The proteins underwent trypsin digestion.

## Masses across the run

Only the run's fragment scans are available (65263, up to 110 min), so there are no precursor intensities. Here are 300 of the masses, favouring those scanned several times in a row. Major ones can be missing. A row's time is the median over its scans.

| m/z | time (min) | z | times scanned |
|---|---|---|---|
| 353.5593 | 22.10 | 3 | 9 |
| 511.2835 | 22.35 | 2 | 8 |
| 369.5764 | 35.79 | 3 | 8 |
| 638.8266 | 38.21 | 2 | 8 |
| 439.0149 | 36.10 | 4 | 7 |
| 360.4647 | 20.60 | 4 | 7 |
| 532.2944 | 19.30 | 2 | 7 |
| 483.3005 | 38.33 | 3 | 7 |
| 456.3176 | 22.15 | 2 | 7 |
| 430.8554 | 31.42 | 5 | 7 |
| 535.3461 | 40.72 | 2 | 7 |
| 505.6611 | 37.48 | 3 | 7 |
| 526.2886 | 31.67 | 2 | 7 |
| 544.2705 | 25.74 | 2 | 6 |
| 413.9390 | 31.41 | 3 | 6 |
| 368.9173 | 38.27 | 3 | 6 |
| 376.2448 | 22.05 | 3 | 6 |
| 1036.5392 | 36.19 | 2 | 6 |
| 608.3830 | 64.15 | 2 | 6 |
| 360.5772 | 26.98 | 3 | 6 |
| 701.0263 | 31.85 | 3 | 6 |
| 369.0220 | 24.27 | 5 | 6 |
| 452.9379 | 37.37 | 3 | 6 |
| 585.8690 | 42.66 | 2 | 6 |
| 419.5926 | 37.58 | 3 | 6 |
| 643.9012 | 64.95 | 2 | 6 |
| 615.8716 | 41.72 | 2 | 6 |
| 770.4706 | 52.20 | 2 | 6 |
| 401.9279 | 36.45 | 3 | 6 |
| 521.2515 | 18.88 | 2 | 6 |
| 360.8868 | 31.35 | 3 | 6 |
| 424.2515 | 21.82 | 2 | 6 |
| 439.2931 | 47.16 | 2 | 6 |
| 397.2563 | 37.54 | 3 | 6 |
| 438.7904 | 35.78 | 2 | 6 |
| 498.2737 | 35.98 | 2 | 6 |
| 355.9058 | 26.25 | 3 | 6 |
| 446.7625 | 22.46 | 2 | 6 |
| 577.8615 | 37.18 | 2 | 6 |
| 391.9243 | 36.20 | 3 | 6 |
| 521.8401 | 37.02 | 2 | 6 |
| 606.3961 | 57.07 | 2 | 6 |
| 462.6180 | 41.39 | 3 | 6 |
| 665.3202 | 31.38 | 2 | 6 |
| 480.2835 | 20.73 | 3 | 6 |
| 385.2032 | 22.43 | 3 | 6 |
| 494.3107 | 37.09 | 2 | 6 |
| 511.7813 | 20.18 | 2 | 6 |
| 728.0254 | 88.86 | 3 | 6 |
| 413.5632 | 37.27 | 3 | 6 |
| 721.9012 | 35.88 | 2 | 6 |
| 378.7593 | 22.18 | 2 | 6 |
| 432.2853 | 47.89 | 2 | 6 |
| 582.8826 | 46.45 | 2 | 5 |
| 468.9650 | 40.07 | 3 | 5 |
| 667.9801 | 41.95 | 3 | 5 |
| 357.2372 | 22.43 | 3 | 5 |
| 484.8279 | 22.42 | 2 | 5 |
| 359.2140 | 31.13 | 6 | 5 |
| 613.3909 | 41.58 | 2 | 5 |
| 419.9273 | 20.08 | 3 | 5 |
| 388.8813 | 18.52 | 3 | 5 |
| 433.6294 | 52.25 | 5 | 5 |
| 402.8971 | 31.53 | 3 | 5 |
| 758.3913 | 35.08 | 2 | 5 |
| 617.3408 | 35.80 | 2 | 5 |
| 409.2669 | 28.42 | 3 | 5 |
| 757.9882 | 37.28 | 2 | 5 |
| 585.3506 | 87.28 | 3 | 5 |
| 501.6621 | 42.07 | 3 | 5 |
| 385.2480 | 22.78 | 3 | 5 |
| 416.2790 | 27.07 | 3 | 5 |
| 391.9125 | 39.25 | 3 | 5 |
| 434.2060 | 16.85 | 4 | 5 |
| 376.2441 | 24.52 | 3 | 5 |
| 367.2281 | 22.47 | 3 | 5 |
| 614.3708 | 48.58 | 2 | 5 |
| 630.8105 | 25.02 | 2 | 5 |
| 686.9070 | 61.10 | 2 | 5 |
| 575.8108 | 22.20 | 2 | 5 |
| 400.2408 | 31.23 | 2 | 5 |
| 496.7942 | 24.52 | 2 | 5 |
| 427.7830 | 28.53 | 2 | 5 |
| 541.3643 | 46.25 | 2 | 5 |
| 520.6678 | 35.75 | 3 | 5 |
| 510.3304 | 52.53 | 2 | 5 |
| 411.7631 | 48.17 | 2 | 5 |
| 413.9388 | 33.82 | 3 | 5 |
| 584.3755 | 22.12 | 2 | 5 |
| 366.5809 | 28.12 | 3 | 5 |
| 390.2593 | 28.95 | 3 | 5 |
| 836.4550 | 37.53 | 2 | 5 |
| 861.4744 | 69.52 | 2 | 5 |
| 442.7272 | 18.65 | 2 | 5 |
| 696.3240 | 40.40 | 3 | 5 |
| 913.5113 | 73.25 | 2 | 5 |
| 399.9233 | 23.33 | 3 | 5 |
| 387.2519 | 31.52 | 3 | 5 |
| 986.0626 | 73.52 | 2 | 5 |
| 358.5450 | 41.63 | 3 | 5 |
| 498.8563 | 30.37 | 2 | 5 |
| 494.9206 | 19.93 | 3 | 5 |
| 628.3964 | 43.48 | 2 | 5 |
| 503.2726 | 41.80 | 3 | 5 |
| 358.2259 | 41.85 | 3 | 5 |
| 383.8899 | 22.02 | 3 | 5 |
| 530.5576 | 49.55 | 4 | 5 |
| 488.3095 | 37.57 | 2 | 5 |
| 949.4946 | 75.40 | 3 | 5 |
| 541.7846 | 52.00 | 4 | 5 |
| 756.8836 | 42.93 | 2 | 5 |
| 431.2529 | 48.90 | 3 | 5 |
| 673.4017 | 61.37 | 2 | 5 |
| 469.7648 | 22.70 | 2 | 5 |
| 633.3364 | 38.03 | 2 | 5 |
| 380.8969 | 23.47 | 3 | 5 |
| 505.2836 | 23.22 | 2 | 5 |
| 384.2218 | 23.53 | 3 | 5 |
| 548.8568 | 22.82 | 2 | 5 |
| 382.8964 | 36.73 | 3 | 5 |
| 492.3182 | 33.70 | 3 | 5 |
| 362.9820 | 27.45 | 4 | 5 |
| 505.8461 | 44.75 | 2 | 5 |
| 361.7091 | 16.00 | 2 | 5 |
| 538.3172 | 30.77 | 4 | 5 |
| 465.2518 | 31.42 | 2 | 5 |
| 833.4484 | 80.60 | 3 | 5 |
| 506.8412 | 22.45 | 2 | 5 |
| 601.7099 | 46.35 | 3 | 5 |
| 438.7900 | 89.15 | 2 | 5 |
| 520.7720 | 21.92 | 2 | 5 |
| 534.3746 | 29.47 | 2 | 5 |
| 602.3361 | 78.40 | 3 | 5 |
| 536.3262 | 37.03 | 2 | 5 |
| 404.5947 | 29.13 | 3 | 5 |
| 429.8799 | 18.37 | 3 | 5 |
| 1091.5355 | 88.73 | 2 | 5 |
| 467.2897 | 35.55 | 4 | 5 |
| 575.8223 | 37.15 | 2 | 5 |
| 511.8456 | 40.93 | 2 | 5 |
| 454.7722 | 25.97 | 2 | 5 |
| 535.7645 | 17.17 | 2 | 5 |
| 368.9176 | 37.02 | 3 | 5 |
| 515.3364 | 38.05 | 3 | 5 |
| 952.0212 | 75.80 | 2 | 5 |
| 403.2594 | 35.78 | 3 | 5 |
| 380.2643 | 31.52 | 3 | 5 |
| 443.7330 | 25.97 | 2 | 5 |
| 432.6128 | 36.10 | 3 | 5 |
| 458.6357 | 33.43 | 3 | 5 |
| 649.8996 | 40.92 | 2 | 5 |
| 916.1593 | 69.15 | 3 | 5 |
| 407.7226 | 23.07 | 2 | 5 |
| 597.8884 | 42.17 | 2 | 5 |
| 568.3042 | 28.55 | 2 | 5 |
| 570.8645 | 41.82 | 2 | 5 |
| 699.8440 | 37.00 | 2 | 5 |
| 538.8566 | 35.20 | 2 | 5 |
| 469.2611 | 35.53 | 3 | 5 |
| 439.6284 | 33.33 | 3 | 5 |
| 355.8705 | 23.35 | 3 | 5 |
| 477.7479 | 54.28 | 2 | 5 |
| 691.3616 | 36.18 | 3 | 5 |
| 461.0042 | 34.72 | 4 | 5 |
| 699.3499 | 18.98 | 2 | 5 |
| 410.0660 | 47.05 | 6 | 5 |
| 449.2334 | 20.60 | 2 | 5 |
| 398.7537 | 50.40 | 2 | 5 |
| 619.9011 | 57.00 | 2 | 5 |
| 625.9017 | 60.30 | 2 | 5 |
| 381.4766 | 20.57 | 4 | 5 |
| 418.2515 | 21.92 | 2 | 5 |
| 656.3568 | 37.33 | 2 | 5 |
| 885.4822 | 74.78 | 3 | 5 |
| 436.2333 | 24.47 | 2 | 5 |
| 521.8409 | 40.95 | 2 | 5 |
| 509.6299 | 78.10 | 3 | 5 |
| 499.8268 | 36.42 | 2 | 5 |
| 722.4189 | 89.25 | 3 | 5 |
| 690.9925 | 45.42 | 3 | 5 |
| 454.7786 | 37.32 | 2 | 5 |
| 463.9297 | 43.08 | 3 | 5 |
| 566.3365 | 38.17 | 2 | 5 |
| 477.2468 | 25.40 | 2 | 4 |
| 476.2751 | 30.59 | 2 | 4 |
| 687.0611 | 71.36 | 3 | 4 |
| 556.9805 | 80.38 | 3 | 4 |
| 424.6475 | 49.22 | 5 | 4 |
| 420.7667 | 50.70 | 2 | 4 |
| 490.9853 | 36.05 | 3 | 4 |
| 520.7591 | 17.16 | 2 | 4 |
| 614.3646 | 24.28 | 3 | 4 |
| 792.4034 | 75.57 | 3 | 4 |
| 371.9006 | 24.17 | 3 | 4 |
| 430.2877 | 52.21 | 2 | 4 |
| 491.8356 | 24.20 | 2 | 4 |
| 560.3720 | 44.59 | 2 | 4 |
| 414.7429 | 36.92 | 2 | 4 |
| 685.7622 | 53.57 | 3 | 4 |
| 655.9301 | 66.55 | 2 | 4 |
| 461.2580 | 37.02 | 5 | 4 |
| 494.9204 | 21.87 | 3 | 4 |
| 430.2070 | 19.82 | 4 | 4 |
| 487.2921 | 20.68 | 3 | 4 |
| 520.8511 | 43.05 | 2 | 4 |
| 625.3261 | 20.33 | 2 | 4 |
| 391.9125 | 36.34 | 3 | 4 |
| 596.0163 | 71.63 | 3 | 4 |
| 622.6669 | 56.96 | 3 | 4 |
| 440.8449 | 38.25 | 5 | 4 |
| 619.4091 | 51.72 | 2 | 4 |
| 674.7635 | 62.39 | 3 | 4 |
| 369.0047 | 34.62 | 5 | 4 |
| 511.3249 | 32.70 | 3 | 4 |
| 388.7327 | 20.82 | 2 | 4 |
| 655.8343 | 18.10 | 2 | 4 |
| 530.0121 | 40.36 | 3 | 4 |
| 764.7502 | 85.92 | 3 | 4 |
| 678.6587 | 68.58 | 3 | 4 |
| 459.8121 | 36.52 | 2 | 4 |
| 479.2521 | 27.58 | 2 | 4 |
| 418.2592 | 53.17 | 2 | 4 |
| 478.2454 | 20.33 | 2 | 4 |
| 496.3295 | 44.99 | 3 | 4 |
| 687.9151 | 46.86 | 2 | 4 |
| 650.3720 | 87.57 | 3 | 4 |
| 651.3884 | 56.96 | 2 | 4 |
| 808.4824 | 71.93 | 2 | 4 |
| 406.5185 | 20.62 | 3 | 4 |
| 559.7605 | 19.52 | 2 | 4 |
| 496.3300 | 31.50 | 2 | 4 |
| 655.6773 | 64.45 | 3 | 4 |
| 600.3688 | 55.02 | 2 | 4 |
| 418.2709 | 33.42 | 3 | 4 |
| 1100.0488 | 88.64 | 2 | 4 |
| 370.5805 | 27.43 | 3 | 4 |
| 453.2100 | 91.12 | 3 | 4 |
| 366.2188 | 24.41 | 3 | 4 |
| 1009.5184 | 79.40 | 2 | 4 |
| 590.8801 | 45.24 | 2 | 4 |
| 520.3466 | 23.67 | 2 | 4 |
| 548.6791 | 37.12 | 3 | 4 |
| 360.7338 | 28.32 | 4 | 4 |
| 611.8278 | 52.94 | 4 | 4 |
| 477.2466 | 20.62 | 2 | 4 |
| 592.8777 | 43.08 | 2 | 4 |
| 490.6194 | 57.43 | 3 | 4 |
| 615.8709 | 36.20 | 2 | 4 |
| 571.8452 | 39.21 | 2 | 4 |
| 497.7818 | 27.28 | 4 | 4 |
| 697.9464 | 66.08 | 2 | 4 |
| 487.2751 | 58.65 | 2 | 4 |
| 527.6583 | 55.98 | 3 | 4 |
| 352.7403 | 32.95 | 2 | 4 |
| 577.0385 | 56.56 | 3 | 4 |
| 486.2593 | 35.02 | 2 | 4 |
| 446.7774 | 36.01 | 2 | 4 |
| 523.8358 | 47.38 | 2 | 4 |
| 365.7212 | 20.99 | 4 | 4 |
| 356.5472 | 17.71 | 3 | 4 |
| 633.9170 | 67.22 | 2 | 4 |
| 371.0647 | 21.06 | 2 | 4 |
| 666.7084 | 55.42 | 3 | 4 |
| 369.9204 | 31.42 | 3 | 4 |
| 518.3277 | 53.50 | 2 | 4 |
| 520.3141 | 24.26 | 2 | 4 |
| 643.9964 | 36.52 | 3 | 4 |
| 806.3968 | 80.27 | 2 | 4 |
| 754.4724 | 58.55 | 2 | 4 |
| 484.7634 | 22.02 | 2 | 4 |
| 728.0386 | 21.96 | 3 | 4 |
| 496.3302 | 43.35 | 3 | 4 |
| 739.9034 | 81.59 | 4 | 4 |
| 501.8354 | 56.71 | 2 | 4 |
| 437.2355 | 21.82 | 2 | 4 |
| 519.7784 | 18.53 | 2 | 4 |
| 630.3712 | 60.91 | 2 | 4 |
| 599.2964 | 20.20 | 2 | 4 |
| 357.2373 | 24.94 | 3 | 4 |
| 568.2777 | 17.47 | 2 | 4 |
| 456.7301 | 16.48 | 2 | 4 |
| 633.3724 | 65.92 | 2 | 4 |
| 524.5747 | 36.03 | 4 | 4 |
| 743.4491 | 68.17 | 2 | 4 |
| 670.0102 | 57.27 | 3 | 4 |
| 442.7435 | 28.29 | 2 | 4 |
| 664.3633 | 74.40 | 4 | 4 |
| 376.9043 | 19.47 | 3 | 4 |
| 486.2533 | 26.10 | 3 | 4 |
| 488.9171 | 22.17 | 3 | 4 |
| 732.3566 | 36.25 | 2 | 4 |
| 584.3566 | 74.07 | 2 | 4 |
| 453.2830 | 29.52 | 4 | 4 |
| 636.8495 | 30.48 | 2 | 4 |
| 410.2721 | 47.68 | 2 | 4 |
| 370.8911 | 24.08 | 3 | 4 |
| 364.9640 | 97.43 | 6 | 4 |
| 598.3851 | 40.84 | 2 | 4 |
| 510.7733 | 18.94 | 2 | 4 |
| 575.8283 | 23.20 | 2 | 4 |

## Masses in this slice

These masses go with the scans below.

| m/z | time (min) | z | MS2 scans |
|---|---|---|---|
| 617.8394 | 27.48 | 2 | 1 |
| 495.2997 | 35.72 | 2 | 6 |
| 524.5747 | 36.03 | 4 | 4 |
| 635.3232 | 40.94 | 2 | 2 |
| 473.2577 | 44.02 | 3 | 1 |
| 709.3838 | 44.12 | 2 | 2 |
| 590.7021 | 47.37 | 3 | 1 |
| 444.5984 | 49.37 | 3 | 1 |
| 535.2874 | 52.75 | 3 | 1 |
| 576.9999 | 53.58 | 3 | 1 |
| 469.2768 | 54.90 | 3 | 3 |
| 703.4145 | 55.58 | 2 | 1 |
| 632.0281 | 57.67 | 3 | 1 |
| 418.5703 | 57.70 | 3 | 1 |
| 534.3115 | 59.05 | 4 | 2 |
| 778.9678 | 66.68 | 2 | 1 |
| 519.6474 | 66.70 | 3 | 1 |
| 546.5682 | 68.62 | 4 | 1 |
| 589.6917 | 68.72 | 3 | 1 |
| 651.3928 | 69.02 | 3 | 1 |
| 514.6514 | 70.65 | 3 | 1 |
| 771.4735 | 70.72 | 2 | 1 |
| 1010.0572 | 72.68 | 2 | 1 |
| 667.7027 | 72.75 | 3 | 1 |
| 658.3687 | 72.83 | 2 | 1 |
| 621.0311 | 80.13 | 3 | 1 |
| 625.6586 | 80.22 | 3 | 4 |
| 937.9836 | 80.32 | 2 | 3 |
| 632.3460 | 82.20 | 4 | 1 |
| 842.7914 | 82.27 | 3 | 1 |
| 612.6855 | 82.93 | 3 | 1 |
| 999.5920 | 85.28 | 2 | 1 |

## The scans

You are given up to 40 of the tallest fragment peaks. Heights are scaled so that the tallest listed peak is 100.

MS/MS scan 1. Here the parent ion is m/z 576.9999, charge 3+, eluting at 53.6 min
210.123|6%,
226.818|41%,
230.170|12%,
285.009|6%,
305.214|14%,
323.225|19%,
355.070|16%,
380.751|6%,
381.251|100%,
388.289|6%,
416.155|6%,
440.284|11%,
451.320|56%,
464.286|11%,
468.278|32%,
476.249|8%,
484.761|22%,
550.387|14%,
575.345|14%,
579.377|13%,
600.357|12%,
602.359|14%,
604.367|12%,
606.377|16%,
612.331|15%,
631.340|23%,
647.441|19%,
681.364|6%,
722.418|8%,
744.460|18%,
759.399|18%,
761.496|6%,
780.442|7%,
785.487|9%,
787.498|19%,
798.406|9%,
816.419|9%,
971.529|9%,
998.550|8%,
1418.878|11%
Proposed sequence: [TMTpro]-NVGFGGQSVQK[TMTpro] (confidence 90%)
Labelled peaks: 305.214 -> whole tag, 451.320 -> y1, 575.345 -> b3, 579.377 -> y2, 722.418 -> b4

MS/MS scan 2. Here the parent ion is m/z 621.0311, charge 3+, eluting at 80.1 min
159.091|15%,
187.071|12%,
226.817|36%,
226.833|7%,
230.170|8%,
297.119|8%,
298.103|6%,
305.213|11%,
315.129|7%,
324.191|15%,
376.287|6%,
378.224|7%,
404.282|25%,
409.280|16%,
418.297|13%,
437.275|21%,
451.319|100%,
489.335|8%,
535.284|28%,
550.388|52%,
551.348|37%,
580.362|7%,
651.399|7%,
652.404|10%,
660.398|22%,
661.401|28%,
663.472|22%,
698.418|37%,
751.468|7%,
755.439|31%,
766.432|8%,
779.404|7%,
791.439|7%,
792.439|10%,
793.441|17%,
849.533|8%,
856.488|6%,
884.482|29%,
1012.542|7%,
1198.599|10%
Proposed sequence: [TMTpro]-VFFGEQGELVK[TMTpro] (confidence 99%)
Labelled peaks: 187.071 -> GE internal, 297.119 -> GEQ-H2O internal, 305.213 -> whole tag, 315.129 -> GEQ internal, 376.287 -> a1, 404.282 -> b1, 451.319 -> y1, 550.388 -> y2, 551.348 -> b2, 663.472 -> y3, 698.418 -> b3, 755.439 -> b4, 849.533 -> y5, 856.488 -> a5, 884.482 -> b5, 1012.542 -> b6, 1198.599 -> b8

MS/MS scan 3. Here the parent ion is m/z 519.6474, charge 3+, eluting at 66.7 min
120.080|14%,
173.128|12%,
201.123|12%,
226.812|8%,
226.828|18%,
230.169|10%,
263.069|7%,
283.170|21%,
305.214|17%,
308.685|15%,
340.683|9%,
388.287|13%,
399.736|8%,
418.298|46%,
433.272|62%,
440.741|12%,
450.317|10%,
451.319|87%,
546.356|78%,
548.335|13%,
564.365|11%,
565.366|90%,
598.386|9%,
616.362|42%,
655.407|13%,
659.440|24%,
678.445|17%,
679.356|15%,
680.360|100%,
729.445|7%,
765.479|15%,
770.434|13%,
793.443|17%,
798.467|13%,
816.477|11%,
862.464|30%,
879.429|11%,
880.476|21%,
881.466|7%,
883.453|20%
Proposed sequence: [TMTpro]-QLIQDGFK[TMTpro] (confidence 99%)
Labelled peaks: 120.080 -> imm. F, 305.214 -> whole tag, 433.272 -> b1, 440.741 -> y5-H2O++, 451.319 -> y1, 546.356 -> b2, 598.386 -> y2, 655.407 -> y3, 659.440 -> b3, 770.434 -> y4, 880.476 -> y5-H2O, 881.466 -> y5-NH3

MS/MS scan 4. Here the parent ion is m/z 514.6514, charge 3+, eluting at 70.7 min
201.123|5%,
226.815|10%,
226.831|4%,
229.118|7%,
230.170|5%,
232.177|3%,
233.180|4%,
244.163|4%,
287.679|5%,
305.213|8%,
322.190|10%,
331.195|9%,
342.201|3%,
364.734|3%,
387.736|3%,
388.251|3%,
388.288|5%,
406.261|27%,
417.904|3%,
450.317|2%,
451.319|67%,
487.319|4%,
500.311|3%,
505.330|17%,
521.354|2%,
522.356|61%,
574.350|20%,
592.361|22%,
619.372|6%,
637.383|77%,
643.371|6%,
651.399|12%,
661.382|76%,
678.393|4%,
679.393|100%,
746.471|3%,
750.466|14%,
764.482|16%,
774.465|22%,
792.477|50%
Proposed sequence: [TMTpro]-TVSSLLDAK[TMTpro] (confidence 99%)
Labelled peaks: 201.123 -> SL internal, 229.118 -> LD internal, 305.213 -> whole tag, 342.201 -> LLD internal, 406.261 -> b1, 451.319 -> y1, 487.319 -> b2-H2O, 505.330 -> b2, 522.356 -> y2, 574.350 -> b3-H2O, 592.361 -> b3, 619.372 -> y3-H2O, 637.383 -> y3, 651.399 -> a4, 661.382 -> b4-H2O, 679.393 -> b4, 750.466 -> y4, 764.482 -> a5, 774.465 -> b5-H2O, 792.477 -> b5

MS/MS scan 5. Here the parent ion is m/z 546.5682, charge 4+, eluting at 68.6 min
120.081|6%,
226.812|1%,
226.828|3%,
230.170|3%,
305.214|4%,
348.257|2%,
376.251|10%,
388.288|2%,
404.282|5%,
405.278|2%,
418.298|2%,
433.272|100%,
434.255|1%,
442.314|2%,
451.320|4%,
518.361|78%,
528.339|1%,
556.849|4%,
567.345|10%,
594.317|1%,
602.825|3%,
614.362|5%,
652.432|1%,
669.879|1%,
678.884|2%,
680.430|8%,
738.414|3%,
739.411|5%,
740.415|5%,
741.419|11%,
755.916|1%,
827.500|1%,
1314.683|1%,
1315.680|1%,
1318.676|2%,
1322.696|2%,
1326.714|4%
Proposed sequence: [TMTpro]-VYIFEN[Deamidated]GGDK[TMTpro]K[TMTpro] (confidence 90%)
Labelled peaks: 120.081 -> imm. F, 305.214 -> whole tag, 404.282 -> b1, 442.314 -> y2++, 451.320 -> y1, 528.339 -> y4++, 556.849 -> y5++, 567.345 -> b2, 614.362 -> y6++, 652.432 -> a3, 669.879 -> y7-H2O++, 678.884 -> y7++, 680.430 -> b3, 827.500 -> b4

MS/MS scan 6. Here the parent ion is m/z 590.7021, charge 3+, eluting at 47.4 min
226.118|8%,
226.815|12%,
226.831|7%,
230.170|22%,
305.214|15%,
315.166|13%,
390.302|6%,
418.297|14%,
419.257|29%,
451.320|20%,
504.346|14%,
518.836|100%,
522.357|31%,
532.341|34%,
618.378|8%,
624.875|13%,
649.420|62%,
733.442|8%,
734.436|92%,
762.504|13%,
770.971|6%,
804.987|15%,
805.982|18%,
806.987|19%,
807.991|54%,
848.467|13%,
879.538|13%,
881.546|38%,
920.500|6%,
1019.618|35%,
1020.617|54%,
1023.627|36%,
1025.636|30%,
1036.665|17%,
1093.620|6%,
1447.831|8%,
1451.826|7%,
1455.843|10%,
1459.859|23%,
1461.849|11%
Proposed sequence: [TMTpro]-IK[TMTpro]ADPDAK[TMTpro] (confidence 99%)
Labelled peaks: 305.214 -> whole tag, 390.302 -> a1, 418.297 -> b1, 451.320 -> y1, 504.346 -> y2-H2O, 518.836 -> b4++, 522.357 -> y2, 624.875 -> b6++, 734.436 -> y4, 920.500 -> y6, 1036.665 -> b4

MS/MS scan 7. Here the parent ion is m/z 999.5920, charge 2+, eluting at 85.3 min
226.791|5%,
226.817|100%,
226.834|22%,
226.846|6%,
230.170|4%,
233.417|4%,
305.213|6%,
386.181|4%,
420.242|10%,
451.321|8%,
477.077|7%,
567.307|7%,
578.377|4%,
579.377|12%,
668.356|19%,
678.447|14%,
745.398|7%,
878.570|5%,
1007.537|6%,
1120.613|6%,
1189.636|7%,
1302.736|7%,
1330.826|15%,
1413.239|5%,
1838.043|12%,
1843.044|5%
Proposed sequence: [TMTpro]-DFTPIELSIVQK[TMTpro] (confidence 99%)
Labelled peaks: 305.213 -> whole tag, 420.242 -> b1, 451.321 -> y1, 567.307 -> b2, 579.377 -> y2, 668.356 -> b3, 678.447 -> y3, 878.570 -> y5, 1007.537 -> b6, 1120.613 -> b7, 1189.636 -> b8-H2O, 1302.736 -> b9-H2O, 1330.826 -> y9

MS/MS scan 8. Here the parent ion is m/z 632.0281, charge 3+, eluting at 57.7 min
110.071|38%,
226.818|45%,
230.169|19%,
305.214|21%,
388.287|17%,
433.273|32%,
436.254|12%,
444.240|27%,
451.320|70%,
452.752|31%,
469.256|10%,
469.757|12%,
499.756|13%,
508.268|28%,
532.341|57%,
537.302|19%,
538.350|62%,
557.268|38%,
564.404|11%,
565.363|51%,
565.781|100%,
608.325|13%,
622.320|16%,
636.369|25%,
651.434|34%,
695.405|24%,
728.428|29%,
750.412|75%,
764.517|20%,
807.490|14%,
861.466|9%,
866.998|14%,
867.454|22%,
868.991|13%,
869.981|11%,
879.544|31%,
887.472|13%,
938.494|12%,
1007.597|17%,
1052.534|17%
Proposed sequence: [TMTpro]-MTVNHQDLLSK[TMTpro] (confidence 99%)
Labelled peaks: 110.071 -> imm. H, 305.214 -> whole tag, 436.254 -> b1, 444.240 -> b5++, 451.320 -> y1, 499.756 -> b6-NH3++, 508.268 -> b6++, 537.302 -> b2, 538.350 -> y2, 557.268 -> b7-NH3++, 565.781 -> b7++, 622.320 -> b8++, 636.369 -> b3, 651.434 -> y3, 750.412 -> b4, 764.517 -> y4, 879.544 -> y5, 887.472 -> b5, 1007.597 -> y6

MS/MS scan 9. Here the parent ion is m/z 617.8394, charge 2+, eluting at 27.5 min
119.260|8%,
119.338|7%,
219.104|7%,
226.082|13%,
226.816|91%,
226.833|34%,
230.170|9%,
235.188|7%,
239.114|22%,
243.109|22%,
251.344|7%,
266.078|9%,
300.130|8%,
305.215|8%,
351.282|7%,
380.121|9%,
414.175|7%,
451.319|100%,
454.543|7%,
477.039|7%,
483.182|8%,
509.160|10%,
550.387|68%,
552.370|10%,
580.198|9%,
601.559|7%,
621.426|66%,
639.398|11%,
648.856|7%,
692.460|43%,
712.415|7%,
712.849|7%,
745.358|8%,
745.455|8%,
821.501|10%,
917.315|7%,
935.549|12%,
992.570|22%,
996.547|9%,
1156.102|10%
Proposed sequence: NQGNEAAVK[TMTpro] (confidence 99%)
Labelled peaks: 226.082 -> b2-NH3, 243.109 -> b2, 300.130 -> b3, 305.215 -> whole tag, 414.175 -> b4, 451.319 -> y1, 550.387 -> y2, 621.426 -> y3, 692.460 -> y4, 821.501 -> y5, 935.549 -> y6, 992.570 -> y7

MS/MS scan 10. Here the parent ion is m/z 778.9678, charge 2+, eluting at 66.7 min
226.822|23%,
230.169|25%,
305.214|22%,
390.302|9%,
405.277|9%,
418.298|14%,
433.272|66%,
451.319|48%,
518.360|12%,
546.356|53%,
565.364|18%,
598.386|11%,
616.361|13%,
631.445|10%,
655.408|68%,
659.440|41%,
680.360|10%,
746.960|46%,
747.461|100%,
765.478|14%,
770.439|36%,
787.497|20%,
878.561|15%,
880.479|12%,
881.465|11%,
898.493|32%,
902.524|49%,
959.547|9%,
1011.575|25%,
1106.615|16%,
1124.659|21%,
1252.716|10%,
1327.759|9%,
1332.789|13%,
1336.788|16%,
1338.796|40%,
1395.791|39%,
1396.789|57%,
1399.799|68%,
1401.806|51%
The same neutral mass as scan 3, at another charge and at about the same time. Shared peaks include that scan's b1, b2, b3, y1, y2, y3 and y4.
Proposed sequence: [TMTpro]-QLIQDGFK[TMTpro] (confidence 99%)
Labelled peaks: 305.214 -> whole tag, 405.277 -> a1, 433.272 -> b1, 451.319 -> y1, 518.360 -> a2, 546.356 -> b2, 598.386 -> y2, 631.445 -> a3, 655.408 -> y3, 659.440 -> b3, 770.439 -> y4, 787.497 -> b4, 880.479 -> y5-H2O, 881.465 -> y5-NH3, 898.493 -> y5, 902.524 -> b5, 959.547 -> b6, 1011.575 -> y6, 1106.615 -> b7, 1124.659 -> y7

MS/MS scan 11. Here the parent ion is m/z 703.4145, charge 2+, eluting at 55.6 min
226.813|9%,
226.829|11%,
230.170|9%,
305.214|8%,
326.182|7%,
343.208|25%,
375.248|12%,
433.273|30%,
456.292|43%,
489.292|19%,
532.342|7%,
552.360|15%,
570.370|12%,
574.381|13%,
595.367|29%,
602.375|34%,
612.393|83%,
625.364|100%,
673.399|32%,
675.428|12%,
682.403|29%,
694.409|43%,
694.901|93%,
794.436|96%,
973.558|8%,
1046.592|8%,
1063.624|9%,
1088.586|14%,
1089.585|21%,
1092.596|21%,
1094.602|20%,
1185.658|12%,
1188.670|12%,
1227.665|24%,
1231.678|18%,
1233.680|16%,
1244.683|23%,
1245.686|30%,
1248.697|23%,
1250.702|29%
Proposed sequence: [TMTpro]-QVFDLRPAR (confidence 99%)
Labelled peaks: 305.214 -> whole tag, 326.182 -> y3-NH3, 343.208 -> y3, 433.273 -> b1, 532.342 -> b2, 595.367 -> y5-NH3, 612.393 -> y5, 694.409 -> precursor-H2O++, 694.901 -> precursor-NH3++, 794.436 -> b4, 973.558 -> y8, 1046.592 -> b6-NH3, 1063.624 -> b6

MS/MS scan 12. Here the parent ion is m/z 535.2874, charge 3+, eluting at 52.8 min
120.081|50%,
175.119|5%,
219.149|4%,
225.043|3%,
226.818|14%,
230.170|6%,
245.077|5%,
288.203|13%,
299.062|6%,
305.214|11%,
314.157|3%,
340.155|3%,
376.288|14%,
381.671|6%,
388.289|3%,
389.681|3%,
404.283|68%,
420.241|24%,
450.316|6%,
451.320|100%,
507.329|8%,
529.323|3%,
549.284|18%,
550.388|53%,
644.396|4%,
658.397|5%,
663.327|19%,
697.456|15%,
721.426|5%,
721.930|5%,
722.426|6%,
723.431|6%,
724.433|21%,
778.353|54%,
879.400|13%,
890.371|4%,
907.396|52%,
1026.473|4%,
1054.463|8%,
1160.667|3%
Proposed sequence: [TMTpro]-DENDEFVK[TMTpro] (confidence 99%)
Labelled peaks: 120.081 -> imm. F, 245.077 -> DE internal, 305.214 -> whole tag, 420.241 -> b1, 451.320 -> y1, 549.284 -> b2, 550.388 -> y2, 663.327 -> b3, 697.456 -> y3, 778.353 -> b4, 879.400 -> a5, 890.371 -> b5-NH3, 907.396 -> b5, 1026.473 -> a6, 1054.463 -> b6

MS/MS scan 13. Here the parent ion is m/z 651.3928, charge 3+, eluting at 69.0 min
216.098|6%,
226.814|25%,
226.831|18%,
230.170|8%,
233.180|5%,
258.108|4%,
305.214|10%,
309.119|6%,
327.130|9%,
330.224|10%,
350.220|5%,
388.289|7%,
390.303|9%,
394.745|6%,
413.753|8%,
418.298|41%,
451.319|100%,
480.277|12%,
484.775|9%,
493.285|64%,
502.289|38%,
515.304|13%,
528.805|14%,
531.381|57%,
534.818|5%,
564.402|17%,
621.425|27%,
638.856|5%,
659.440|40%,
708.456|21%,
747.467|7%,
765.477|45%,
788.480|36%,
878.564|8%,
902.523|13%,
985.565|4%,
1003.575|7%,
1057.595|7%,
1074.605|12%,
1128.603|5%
Proposed sequence: [TMTpro]-IIQENTALGSGIK[TMTpro] (confidence 99%)
Labelled peaks: 216.098 -> NT internal, 258.108 -> QE internal, 305.214 -> whole tag, 390.303 -> a1, 418.298 -> b1, 451.319 -> y1, 531.381 -> b2, 564.402 -> y2, 621.425 -> y3, 638.856 -> y10-NH3++, 659.440 -> b3, 708.456 -> y4, 747.467 -> y5-H2O, 765.477 -> y5, 788.480 -> b4, 878.564 -> y6, 902.523 -> b5, 985.565 -> b6-H2O, 1003.575 -> b6, 1074.605 -> b7

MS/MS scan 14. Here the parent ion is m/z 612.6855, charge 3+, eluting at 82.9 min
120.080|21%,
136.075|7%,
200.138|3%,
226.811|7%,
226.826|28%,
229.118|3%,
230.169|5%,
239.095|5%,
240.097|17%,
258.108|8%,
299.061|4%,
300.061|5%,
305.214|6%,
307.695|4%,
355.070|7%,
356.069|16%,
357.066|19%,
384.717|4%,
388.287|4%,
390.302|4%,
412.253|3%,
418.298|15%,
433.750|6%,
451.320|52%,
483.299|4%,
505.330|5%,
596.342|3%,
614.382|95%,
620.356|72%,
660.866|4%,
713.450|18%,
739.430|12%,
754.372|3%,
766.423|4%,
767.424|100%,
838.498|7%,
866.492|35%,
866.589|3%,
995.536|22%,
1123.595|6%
Proposed sequence: [TMTpro]-LSDFVEQVYK[TMTpro] (confidence 99%)
Labelled peaks: 120.080 -> imm. F, 136.075 -> imm. Y, 229.118 -> VE internal, 240.097 -> EQ-H2O internal, 258.108 -> EQ internal, 305.214 -> whole tag, 307.695 -> y2++, 390.302 -> a1, 418.298 -> b1, 451.320 -> y1, 505.330 -> b2, 614.382 -> y2, 620.356 -> b3, 713.450 -> y3, 739.430 -> a4, 767.424 -> b4, 838.498 -> a5, 866.492 -> b5, 995.536 -> b6, 1123.595 -> b7

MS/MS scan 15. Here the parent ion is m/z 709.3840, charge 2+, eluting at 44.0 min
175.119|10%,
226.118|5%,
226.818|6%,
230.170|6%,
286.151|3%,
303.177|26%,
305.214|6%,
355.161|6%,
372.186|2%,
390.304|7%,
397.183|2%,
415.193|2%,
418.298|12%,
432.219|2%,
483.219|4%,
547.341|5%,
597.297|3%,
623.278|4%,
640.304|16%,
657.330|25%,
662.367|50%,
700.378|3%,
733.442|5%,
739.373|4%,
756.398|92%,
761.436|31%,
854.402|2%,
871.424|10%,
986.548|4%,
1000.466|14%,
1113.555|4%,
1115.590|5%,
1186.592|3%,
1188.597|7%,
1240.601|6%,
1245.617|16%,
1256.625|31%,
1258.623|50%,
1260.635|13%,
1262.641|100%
Proposed sequence: [TMTpro]-IEDVPQEQR (confidence 99%)
Labelled peaks: 175.119 -> y1, 226.118 -> PQ internal, 286.151 -> y2-NH3, 303.177 -> y2, 305.214 -> whole tag, 355.161 -> PQE internal, 390.304 -> a1, 415.193 -> y3-NH3, 418.298 -> b1, 432.219 -> y3, 483.219 -> PQEQ internal, 547.341 -> b2, 640.304 -> y5-NH3, 657.330 -> y5, 662.367 -> b3, 700.378 -> precursor-H2O++, 733.442 -> a4, 739.373 -> y6-NH3, 756.398 -> y6, 761.436 -> b4, 854.402 -> y7-NH3, 871.424 -> y7, 986.548 -> b6, 1000.466 -> y8, 1115.590 -> b7

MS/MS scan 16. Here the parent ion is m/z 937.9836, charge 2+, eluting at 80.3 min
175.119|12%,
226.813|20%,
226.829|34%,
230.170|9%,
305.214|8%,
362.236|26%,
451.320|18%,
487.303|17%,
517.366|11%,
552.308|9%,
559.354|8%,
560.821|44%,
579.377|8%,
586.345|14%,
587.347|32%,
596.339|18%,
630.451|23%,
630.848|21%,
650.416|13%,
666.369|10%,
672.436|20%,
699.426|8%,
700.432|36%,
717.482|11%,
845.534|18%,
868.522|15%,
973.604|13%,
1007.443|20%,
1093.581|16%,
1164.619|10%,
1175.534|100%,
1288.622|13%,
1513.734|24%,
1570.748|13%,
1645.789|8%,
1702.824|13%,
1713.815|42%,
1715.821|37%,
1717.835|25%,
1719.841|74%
Proposed sequence: [TMTpro]-GPQLPAPNMLMMDR (confidence 90%)
Labelled peaks: 175.119 -> y1, 305.214 -> whole tag, 362.236 -> b1, 559.354 -> a3, 587.347 -> b3, 672.436 -> a4, 700.432 -> b4, 868.522 -> b6, 1007.443 -> y8, 1175.534 -> y10, 1288.622 -> y11, 1513.734 -> y13
Probable second peptide in the scan: [TMTpro]-VILSQQM[Oxidation]ASAIIAAGQEEAQK[TMTpro], charge 3, m/z 937.52; its peaks: 451.320 -> y1, 517.366 -> b2, 579.377 -> y2, 630.451 -> b3, 650.416 -> y3, 717.482 -> b4, 973.604 -> b6, 1093.581 -> y7, 1164.619 -> y8

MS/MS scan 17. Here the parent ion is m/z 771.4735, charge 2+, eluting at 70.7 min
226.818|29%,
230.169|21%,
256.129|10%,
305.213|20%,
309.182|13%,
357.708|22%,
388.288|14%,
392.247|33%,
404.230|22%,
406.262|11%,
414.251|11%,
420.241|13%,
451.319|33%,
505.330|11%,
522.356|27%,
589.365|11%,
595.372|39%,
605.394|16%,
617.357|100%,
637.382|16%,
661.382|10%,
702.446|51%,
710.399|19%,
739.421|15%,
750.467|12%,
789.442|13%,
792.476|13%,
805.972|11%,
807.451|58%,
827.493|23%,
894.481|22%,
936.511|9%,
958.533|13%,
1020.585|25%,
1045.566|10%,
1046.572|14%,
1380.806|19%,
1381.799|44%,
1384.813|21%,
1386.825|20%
Same neutral mass as scan 4, at another charge and at about the same time. Shared peaks include scan 4's b1, b2, b5, y1, y2, y3 and y4.
Proposed sequence: [TMTpro]-TVSSLLDAK[TMTpro] (confidence 99%)
Labelled peaks: 305.213 -> whole tag, 406.262 -> b1, 451.319 -> y1, 505.330 -> b2, 522.356 -> y2, 637.382 -> y3, 661.382 -> b4-H2O, 750.467 -> y4, 792.476 -> b5, 1020.585 -> b7
Probable second peptide in the scan: [TMTpro]-DIQQFIEK[TMTpro]PPGK[TMTpro], charge 3, m/z 771.46; its peaks: 605.394 -> y3, 702.446 -> y4, 789.442 -> b4, 936.511 -> b5

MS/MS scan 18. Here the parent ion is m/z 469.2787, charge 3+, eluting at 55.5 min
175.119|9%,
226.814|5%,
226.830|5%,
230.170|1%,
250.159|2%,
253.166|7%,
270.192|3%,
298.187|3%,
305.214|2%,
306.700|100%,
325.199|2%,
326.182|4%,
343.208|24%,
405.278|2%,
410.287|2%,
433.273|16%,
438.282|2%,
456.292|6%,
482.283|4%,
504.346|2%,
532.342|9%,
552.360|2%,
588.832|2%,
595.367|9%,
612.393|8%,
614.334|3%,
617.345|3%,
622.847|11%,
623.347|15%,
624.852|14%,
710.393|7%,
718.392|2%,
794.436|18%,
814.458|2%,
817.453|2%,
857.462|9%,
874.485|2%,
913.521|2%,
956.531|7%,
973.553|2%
The same neutral mass as scan 11, in a different charge state and at about the same time. Recurring here: scan 11's b1, b2, b4, y3, y5 and y8.
Proposed sequence: [TMTpro]-QVFDLRPAR (confidence 99%)
Labelled peaks: 175.119 -> y1, 250.159 -> y4++, 270.192 -> LR internal, 298.187 -> y5-NH3++, 305.214 -> whole tag, 306.700 -> y5++, 325.199 -> y3-H2O, 326.182 -> y3-NH3, 343.208 -> y3, 405.278 -> a1, 433.273 -> b1, 438.282 -> LRPA internal, 482.283 -> y4-NH3, 504.346 -> a2, 532.342 -> b2, 595.367 -> y5-NH3, 612.393 -> y5, 710.393 -> y6-NH3, 794.436 -> b4, 857.462 -> y7-NH3, 874.485 -> y7, 956.531 -> y8-NH3, 973.553 -> y8

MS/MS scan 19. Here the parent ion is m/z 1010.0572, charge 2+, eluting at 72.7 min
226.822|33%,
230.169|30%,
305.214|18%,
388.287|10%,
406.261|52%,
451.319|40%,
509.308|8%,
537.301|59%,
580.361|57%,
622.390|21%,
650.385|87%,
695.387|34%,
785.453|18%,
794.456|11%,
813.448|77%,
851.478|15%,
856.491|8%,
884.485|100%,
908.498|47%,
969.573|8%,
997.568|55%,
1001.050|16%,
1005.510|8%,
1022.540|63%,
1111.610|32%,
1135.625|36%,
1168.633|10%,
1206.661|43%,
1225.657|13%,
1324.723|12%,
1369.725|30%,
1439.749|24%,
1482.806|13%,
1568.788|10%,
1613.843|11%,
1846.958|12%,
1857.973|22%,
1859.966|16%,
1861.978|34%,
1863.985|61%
Proposed sequence: [TMTpro]-TMLYAINGGVDEK[TMTpro] (confidence 99%)
Labelled peaks: 305.214 -> whole tag, 406.261 -> b1, 451.319 -> y1, 509.308 -> a2, 537.301 -> b2, 580.361 -> y2, 622.390 -> a3, 650.385 -> b3, 695.387 -> y3, 785.453 -> a4, 794.456 -> y4, 813.448 -> b4, 851.478 -> y5, 856.491 -> a5, 884.485 -> b5, 908.498 -> y6, 969.573 -> a6, 997.568 -> b6, 1001.050 -> precursor-H2O++, 1005.510 -> y7-NH3, 1022.540 -> y7, 1111.610 -> b7, 1135.625 -> y8, 1168.633 -> b8, 1206.661 -> y9, 1225.657 -> b9, 1324.723 -> b10, 1369.725 -> y10, 1439.749 -> b11, 1482.806 -> y11, 1568.788 -> b12, 1613.843 -> y12

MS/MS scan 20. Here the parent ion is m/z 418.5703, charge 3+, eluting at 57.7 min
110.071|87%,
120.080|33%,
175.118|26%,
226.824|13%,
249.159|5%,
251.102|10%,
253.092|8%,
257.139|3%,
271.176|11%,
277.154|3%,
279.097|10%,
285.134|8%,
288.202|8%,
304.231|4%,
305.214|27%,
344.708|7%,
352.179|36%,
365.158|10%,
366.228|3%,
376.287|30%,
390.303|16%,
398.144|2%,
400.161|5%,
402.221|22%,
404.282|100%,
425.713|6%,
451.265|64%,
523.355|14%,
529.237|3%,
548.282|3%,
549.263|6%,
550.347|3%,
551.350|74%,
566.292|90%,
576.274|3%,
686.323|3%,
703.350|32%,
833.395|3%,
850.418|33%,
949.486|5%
Proposed sequence: [TMTpro]-VFHDYLR (confidence 99%)
Labelled peaks: 110.071 -> imm. H, 120.080 -> imm. F, 175.118 -> y1, 249.159 -> YL-CO internal, 251.102 -> DY-CO internal, 253.092 -> HD internal, 257.139 -> FH-CO internal, 271.176 -> y2-NH3, 277.154 -> YL internal, 279.097 -> DY internal, 285.134 -> FH internal, 288.202 -> y2, 305.214 -> whole tag, 344.708 -> b3++, 352.179 -> y5++, 376.287 -> a1, 400.161 -> FHD internal, 402.221 -> b4++, 404.282 -> b1, 425.713 -> y6++, 451.265 -> y3, 523.355 -> a2, 529.237 -> HDYL internal, 548.282 -> y4-H2O, 549.263 -> y4-NH3, 551.350 -> b2, 566.292 -> y4, 686.323 -> y5-NH3, 703.350 -> y5, 833.395 -> y6-NH3, 850.418 -> y6

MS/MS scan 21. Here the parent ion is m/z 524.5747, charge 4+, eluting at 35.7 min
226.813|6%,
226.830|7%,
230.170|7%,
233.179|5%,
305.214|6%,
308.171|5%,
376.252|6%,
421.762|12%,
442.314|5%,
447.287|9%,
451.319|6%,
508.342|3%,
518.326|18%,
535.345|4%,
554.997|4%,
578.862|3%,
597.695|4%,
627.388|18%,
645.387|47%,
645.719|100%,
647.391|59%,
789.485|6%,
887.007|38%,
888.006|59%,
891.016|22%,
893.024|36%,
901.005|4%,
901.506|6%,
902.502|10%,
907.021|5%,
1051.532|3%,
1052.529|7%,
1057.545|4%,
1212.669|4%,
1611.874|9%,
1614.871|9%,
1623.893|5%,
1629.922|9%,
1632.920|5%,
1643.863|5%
Proposed sequence: [TMTpro]-AAAPARPSADK[TMTpro]K[TMTpro] (confidence 99%)
Labelled peaks: 305.214 -> whole tag, 376.252 -> b1, 421.762 -> b6++, 442.314 -> y2++, 447.287 -> b2, 451.319 -> y1, 518.326 -> b3, 535.345 -> y4++, 578.862 -> y5++, 627.388 -> y6++, 789.485 -> y9++, 1212.669 -> b10

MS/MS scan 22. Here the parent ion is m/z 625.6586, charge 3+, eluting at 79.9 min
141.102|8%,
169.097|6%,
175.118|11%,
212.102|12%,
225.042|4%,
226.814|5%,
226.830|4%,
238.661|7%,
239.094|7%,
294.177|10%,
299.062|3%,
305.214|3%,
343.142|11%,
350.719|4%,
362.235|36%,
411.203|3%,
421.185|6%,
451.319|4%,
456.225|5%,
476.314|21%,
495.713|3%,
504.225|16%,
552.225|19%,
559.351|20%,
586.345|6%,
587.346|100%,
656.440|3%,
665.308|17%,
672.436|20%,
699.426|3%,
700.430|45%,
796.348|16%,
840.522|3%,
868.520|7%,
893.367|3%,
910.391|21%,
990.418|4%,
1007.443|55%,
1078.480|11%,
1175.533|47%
Same neutral mass as scan 16, in a different charge state and at about the same time. Recurring here: that scan's b1, b3, b4, b6, y1, y8 and y10.
Proposed sequence: [TMTpro]-GPQLPAPNMLMMDR (confidence 99%)
Labelled peaks: 141.102 -> PA-CO internal, 169.097 -> PA internal, 175.118 -> y1, 212.102 -> PN internal, 305.214 -> whole tag, 343.142 -> PNM internal, 362.235 -> b1, 421.185 -> y3, 456.225 -> PNML internal, 495.713 -> y8-NH3++, 504.225 -> y8++, 552.225 -> y4, 559.351 -> a3, 587.346 -> b3, 665.308 -> y5, 672.436 -> a4, 700.430 -> b4, 796.348 -> y6, 840.522 -> a6, 868.520 -> b6, 893.367 -> y7-NH3, 910.391 -> y7, 990.418 -> y8-NH3, 1007.443 -> y8, 1078.480 -> y9, 1175.533 -> y10

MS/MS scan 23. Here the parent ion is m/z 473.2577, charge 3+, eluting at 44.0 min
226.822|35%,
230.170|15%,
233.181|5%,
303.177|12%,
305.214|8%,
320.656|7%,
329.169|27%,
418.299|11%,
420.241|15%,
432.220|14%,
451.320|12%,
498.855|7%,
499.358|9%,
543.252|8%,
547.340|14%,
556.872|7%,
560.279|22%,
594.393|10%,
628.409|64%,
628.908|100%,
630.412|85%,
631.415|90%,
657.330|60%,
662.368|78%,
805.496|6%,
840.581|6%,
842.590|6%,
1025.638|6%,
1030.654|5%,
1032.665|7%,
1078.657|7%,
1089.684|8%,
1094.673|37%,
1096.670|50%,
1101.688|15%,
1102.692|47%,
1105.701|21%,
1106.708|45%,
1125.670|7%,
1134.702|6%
The same neutral mass as scan 15, in a different charge state and at about the same time. The peaks in common include that scan's b1, b2, b3, y2, y3 and y5.
Proposed sequence: [TMTpro]-IEDVPQEQR (confidence 99%)
Labelled peaks: 303.177 -> y2, 305.214 -> whole tag, 320.656 -> y5-NH3++, 329.169 -> y5++, 418.299 -> b1, 432.220 -> y3, 543.252 -> y4-NH3, 547.340 -> b2, 560.279 -> y4, 657.330 -> y5, 662.368 -> b3

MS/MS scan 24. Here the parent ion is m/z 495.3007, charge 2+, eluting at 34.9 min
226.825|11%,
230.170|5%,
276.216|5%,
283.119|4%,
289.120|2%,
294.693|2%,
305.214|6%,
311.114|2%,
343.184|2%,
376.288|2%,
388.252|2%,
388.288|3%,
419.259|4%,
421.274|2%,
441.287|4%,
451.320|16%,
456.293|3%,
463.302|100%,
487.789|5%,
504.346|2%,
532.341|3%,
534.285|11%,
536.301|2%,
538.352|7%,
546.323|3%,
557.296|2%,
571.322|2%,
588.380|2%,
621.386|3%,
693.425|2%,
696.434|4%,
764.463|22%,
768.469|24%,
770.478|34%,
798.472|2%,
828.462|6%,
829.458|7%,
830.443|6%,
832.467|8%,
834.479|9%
Proposed sequence: unassigned

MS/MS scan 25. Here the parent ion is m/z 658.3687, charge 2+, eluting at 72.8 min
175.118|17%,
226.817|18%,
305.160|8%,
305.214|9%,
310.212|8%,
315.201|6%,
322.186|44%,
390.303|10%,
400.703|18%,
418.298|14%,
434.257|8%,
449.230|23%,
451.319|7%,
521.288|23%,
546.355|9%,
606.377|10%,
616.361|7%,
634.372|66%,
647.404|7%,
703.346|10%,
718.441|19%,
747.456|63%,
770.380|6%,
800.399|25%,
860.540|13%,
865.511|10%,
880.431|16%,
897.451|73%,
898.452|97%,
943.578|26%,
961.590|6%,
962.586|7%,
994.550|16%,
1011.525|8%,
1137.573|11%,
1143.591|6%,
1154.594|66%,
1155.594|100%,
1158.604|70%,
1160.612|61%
Proposed sequence: [TMTpro]-IQTAFEFR (confidence 99%)
Labelled peaks: 175.118 -> y1, 305.160 -> y2-NH3, 305.214 -> whole tag, 322.186 -> y2, 390.303 -> a1, 418.298 -> b1, 546.355 -> b2, 647.404 -> b3, 718.441 -> b4, 770.380 -> y6, 865.511 -> b5, 880.431 -> y7-H2O, 994.550 -> b6
Probable second peptide in the scan: [TMTpro]-ESILLTIPPGSQAGQR, charge 3, m/z 657.71; its peaks: 521.288 -> b2, 634.372 -> b3, 703.346 -> y7, 747.456 -> b4, 800.399 -> y8, 860.540 -> b5, 897.451 -> y9, 961.590 -> b6

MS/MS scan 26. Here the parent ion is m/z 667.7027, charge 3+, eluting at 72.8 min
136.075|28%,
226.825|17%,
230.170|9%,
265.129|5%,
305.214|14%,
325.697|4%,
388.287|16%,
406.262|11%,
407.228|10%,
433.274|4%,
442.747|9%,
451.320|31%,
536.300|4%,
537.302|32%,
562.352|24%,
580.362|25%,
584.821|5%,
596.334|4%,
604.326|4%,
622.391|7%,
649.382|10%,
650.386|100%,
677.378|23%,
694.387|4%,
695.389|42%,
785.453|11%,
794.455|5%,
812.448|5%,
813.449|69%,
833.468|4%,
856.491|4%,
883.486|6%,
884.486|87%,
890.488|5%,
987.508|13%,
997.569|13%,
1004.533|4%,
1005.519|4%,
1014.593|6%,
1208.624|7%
Proposed sequence: none found

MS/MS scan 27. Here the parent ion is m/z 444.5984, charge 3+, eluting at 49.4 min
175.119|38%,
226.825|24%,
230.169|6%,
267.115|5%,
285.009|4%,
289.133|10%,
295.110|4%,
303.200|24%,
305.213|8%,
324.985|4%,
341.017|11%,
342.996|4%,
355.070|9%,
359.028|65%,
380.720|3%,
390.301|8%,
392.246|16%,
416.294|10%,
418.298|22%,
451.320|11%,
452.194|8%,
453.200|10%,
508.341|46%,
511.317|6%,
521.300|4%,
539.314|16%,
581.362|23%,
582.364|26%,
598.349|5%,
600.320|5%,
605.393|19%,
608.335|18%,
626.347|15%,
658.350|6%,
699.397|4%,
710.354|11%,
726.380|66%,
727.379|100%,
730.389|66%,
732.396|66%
Proposed sequence: [TMTpro]-SFSTPGK[TMTpro] (confidence 99%)
Labelled peaks: 303.200 -> y3++, 305.213 -> whole tag, 392.246 -> b1, 451.320 -> y1, 508.341 -> y2, 511.317 -> a2, 521.300 -> b2-H2O, 539.314 -> b2, 598.349 -> a3, 605.393 -> y3, 608.335 -> b3-H2O, 626.347 -> b3

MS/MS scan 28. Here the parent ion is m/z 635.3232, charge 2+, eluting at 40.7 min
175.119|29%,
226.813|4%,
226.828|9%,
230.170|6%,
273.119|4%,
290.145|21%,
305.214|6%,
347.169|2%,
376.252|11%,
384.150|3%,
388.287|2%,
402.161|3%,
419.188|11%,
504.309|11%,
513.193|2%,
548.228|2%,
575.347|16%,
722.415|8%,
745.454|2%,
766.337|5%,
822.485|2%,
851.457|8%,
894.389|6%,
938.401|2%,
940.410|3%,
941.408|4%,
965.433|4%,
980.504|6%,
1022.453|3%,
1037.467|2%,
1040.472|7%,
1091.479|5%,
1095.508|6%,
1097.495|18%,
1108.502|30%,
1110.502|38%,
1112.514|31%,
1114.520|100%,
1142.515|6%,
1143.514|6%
Proposed sequence: [TMTpro]-AQAFEQ[Deamidated]DR (confidence 99%)
Labelled peaks: 175.119 -> y1, 273.119 -> y2-NH3, 290.145 -> y2, 305.214 -> whole tag, 347.169 -> QAF internal, 376.252 -> b1, 402.161 -> y3-NH3, 419.188 -> y3, 504.309 -> b2, 548.228 -> y4, 575.347 -> b3, 722.415 -> b4, 766.337 -> y6, 851.457 -> b5, 894.389 -> y7, 980.504 -> b6

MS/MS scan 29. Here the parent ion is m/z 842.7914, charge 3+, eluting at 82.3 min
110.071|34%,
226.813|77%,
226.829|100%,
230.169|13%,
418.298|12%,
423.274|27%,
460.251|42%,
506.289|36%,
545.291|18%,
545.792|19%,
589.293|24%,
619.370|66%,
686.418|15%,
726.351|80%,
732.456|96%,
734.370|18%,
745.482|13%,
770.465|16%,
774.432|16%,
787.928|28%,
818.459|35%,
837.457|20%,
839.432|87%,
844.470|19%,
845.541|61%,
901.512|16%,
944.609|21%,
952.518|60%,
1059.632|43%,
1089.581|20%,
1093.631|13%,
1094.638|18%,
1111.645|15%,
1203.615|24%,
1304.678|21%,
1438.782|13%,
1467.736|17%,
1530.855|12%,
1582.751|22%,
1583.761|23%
Proposed sequence: [TMTpro]-NSILLVDYTNHLIHEGVER (confidence 99%)
Labelled peaks: 110.071 -> imm. H, 460.251 -> y4, 506.289 -> b2, 545.291 -> y9++, 545.792 -> y9++ iso1, 589.293 -> y5, 619.370 -> b3, 726.351 -> y6, 732.456 -> b4, 734.370 -> y12++, 787.928 -> b11++, 839.432 -> y7, 844.470 -> b12++, 845.541 -> b5, 944.609 -> b6, 952.518 -> y8, 1059.632 -> b7, 1089.581 -> y9, 1203.615 -> y10, 1304.678 -> y11, 1467.736 -> y12, 1582.751 -> y13, 1583.761 -> y13 iso1

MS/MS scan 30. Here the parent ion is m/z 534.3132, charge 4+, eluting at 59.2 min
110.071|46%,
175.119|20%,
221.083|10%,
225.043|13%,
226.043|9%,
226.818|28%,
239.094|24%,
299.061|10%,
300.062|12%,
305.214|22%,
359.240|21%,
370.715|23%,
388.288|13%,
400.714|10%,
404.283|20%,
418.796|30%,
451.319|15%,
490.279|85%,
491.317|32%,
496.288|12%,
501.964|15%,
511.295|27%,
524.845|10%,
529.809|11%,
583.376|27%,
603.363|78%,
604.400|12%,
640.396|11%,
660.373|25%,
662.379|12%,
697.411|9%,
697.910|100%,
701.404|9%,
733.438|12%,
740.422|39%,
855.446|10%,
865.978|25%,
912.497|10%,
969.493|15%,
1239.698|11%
Proposed sequence: [TMTpro]-VSLEK[TMTpro]NDHLMLAR (confidence 99%)
Labelled peaks: 110.071 -> imm. H, 175.119 -> y1, 305.214 -> whole tag, 359.240 -> y3, 370.715 -> y6++, 404.283 -> b1, 490.279 -> y4, 491.317 -> b2, 511.295 -> b8+++, 529.809 -> precursor-H2O++++, 583.376 -> b5++, 603.363 -> y5, 604.400 -> b3, 640.396 -> b6++, 662.379 -> K[TMTpro]ND internal, 697.910 -> b7++, 701.404 -> y9++, 733.438 -> b4, 740.422 -> y6, 855.446 -> y7, 865.978 -> y12++, 969.493 -> y8

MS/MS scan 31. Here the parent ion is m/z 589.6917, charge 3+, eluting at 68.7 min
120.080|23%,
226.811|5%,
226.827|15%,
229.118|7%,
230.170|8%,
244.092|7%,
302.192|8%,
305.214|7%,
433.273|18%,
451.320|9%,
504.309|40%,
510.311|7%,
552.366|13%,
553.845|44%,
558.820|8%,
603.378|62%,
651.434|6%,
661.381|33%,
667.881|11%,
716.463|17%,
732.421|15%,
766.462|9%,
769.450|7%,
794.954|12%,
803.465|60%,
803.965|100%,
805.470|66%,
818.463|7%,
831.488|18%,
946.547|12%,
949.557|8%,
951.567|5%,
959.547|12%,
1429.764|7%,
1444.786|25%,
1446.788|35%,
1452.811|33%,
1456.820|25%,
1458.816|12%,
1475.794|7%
Proposed sequence: [TMTpro]-GALDALRDVTK[TMTpro] (confidence 99%)
Labelled peaks: 305.214 -> whole tag, 433.273 -> b2, 451.320 -> y1, 552.366 -> y2, 553.845 -> y7++, 558.820 -> b8++, 651.434 -> y3, 661.381 -> b4, 732.421 -> b5, 766.462 -> y4

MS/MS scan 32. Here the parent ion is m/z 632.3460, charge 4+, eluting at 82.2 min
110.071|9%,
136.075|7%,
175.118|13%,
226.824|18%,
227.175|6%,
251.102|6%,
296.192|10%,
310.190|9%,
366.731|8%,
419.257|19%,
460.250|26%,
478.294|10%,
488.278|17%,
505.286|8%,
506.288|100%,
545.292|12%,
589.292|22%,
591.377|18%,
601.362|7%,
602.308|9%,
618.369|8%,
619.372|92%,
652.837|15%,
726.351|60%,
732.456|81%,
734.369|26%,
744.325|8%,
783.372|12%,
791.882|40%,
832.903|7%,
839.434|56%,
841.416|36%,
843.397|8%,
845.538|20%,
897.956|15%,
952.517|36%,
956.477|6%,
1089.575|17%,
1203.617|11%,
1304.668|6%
Same neutral mass as scan 29, in a different charge state and at about the same time. Shared peaks include scan 29's y6, y7, y8, y9, y9++, y10, y11 and y12++.
Proposed sequence: [TMTpro]-NSILLVDYTNHLIHEGVER (confidence 99%)
Labelled peaks: 110.071 -> imm. H, 136.075 -> imm. Y, 175.118 -> y1, 227.175 -> IL internal, 419.257 -> b1, 460.250 -> y4, 478.294 -> a2, 488.278 -> b2-H2O, 506.288 -> b2, 545.292 -> y9++, 589.292 -> y5, 591.377 -> a3, 601.362 -> b3-H2O, 602.308 -> y10++, 619.372 -> b3, 652.837 -> y11++, 726.351 -> y6, 732.456 -> b4, 734.369 -> y12++, 783.372 -> y13-NH3++, 791.882 -> y13++, 832.903 -> y14-NH3++, 839.434 -> y7, 841.416 -> y14++, 845.538 -> b5, 897.956 -> y15++, 952.517 -> y8, 1089.575 -> y9, 1203.617 -> y10, 1304.668 -> y11

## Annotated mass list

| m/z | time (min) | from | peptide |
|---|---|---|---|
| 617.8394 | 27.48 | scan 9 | NQGNEAAVK[TMTpro] |
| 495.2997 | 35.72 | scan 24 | no label |
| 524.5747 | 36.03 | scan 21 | [TMTpro]-AAAPARPSADK[TMTpro]K[TMTpro] |
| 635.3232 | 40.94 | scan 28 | [TMTpro]-AQAFEQ[Deamidated]DR |
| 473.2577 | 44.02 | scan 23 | [TMTpro]-IEDVPQEQR |
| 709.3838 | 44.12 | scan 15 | [TMTpro]-IEDVPQEQR |
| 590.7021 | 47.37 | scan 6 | [TMTpro]-IK[TMTpro]ADPDAK[TMTpro] |
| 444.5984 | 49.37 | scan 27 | [TMTpro]-SFSTPGK[TMTpro] |
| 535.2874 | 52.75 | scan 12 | [TMTpro]-DENDEFVK[TMTpro] |
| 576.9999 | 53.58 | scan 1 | [TMTpro]-NVGFGGQSVQK[TMTpro] |
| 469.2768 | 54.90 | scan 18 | [TMTpro]-QVFDLRPAR |
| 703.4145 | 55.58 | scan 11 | [TMTpro]-QVFDLRPAR |
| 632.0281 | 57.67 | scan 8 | [TMTpro]-MTVNHQDLLSK[TMTpro] |
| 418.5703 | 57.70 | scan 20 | [TMTpro]-VFHDYLR |
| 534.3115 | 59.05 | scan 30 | [TMTpro]-VSLEK[TMTpro]NDHLMLAR |
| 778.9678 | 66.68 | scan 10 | [TMTpro]-QLIQDGFK[TMTpro] |
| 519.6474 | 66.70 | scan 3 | [TMTpro]-QLIQDGFK[TMTpro] |
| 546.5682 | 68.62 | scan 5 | [TMTpro]-VYIFEN[Deamidated]GGDK[TMTpro]K[TMTpro] |
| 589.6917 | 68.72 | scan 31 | [TMTpro]-GALDALRDVTK[TMTpro] |
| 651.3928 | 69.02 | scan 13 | [TMTpro]-IIQENTALGSGIK[TMTpro] |
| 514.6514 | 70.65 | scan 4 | [TMTpro]-TVSSLLDAK[TMTpro] |
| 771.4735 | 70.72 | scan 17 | [TMTpro]-TVSSLLDAK[TMTpro] |
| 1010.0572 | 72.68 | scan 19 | [TMTpro]-TMLYAINGGVDEK[TMTpro] |
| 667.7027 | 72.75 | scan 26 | no label |
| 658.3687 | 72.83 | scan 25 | [TMTpro]-IQTAFEFR |
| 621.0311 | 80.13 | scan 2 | [TMTpro]-VFFGEQGELVK[TMTpro] |
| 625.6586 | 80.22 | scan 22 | [TMTpro]-GPQLPAPNMLMMDR |
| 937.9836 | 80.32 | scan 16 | [TMTpro]-GPQLPAPNMLMMDR |
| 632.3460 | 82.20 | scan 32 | [TMTpro]-NSILLVDYTNHLIHEGVER |
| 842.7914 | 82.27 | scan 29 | [TMTpro]-NSILLVDYTNHLIHEGVER |
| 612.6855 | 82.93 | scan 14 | [TMTpro]-LSDFVEQVYK[TMTpro] |
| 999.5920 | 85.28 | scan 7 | [TMTpro]-DFTPIELSIVQK[TMTpro] |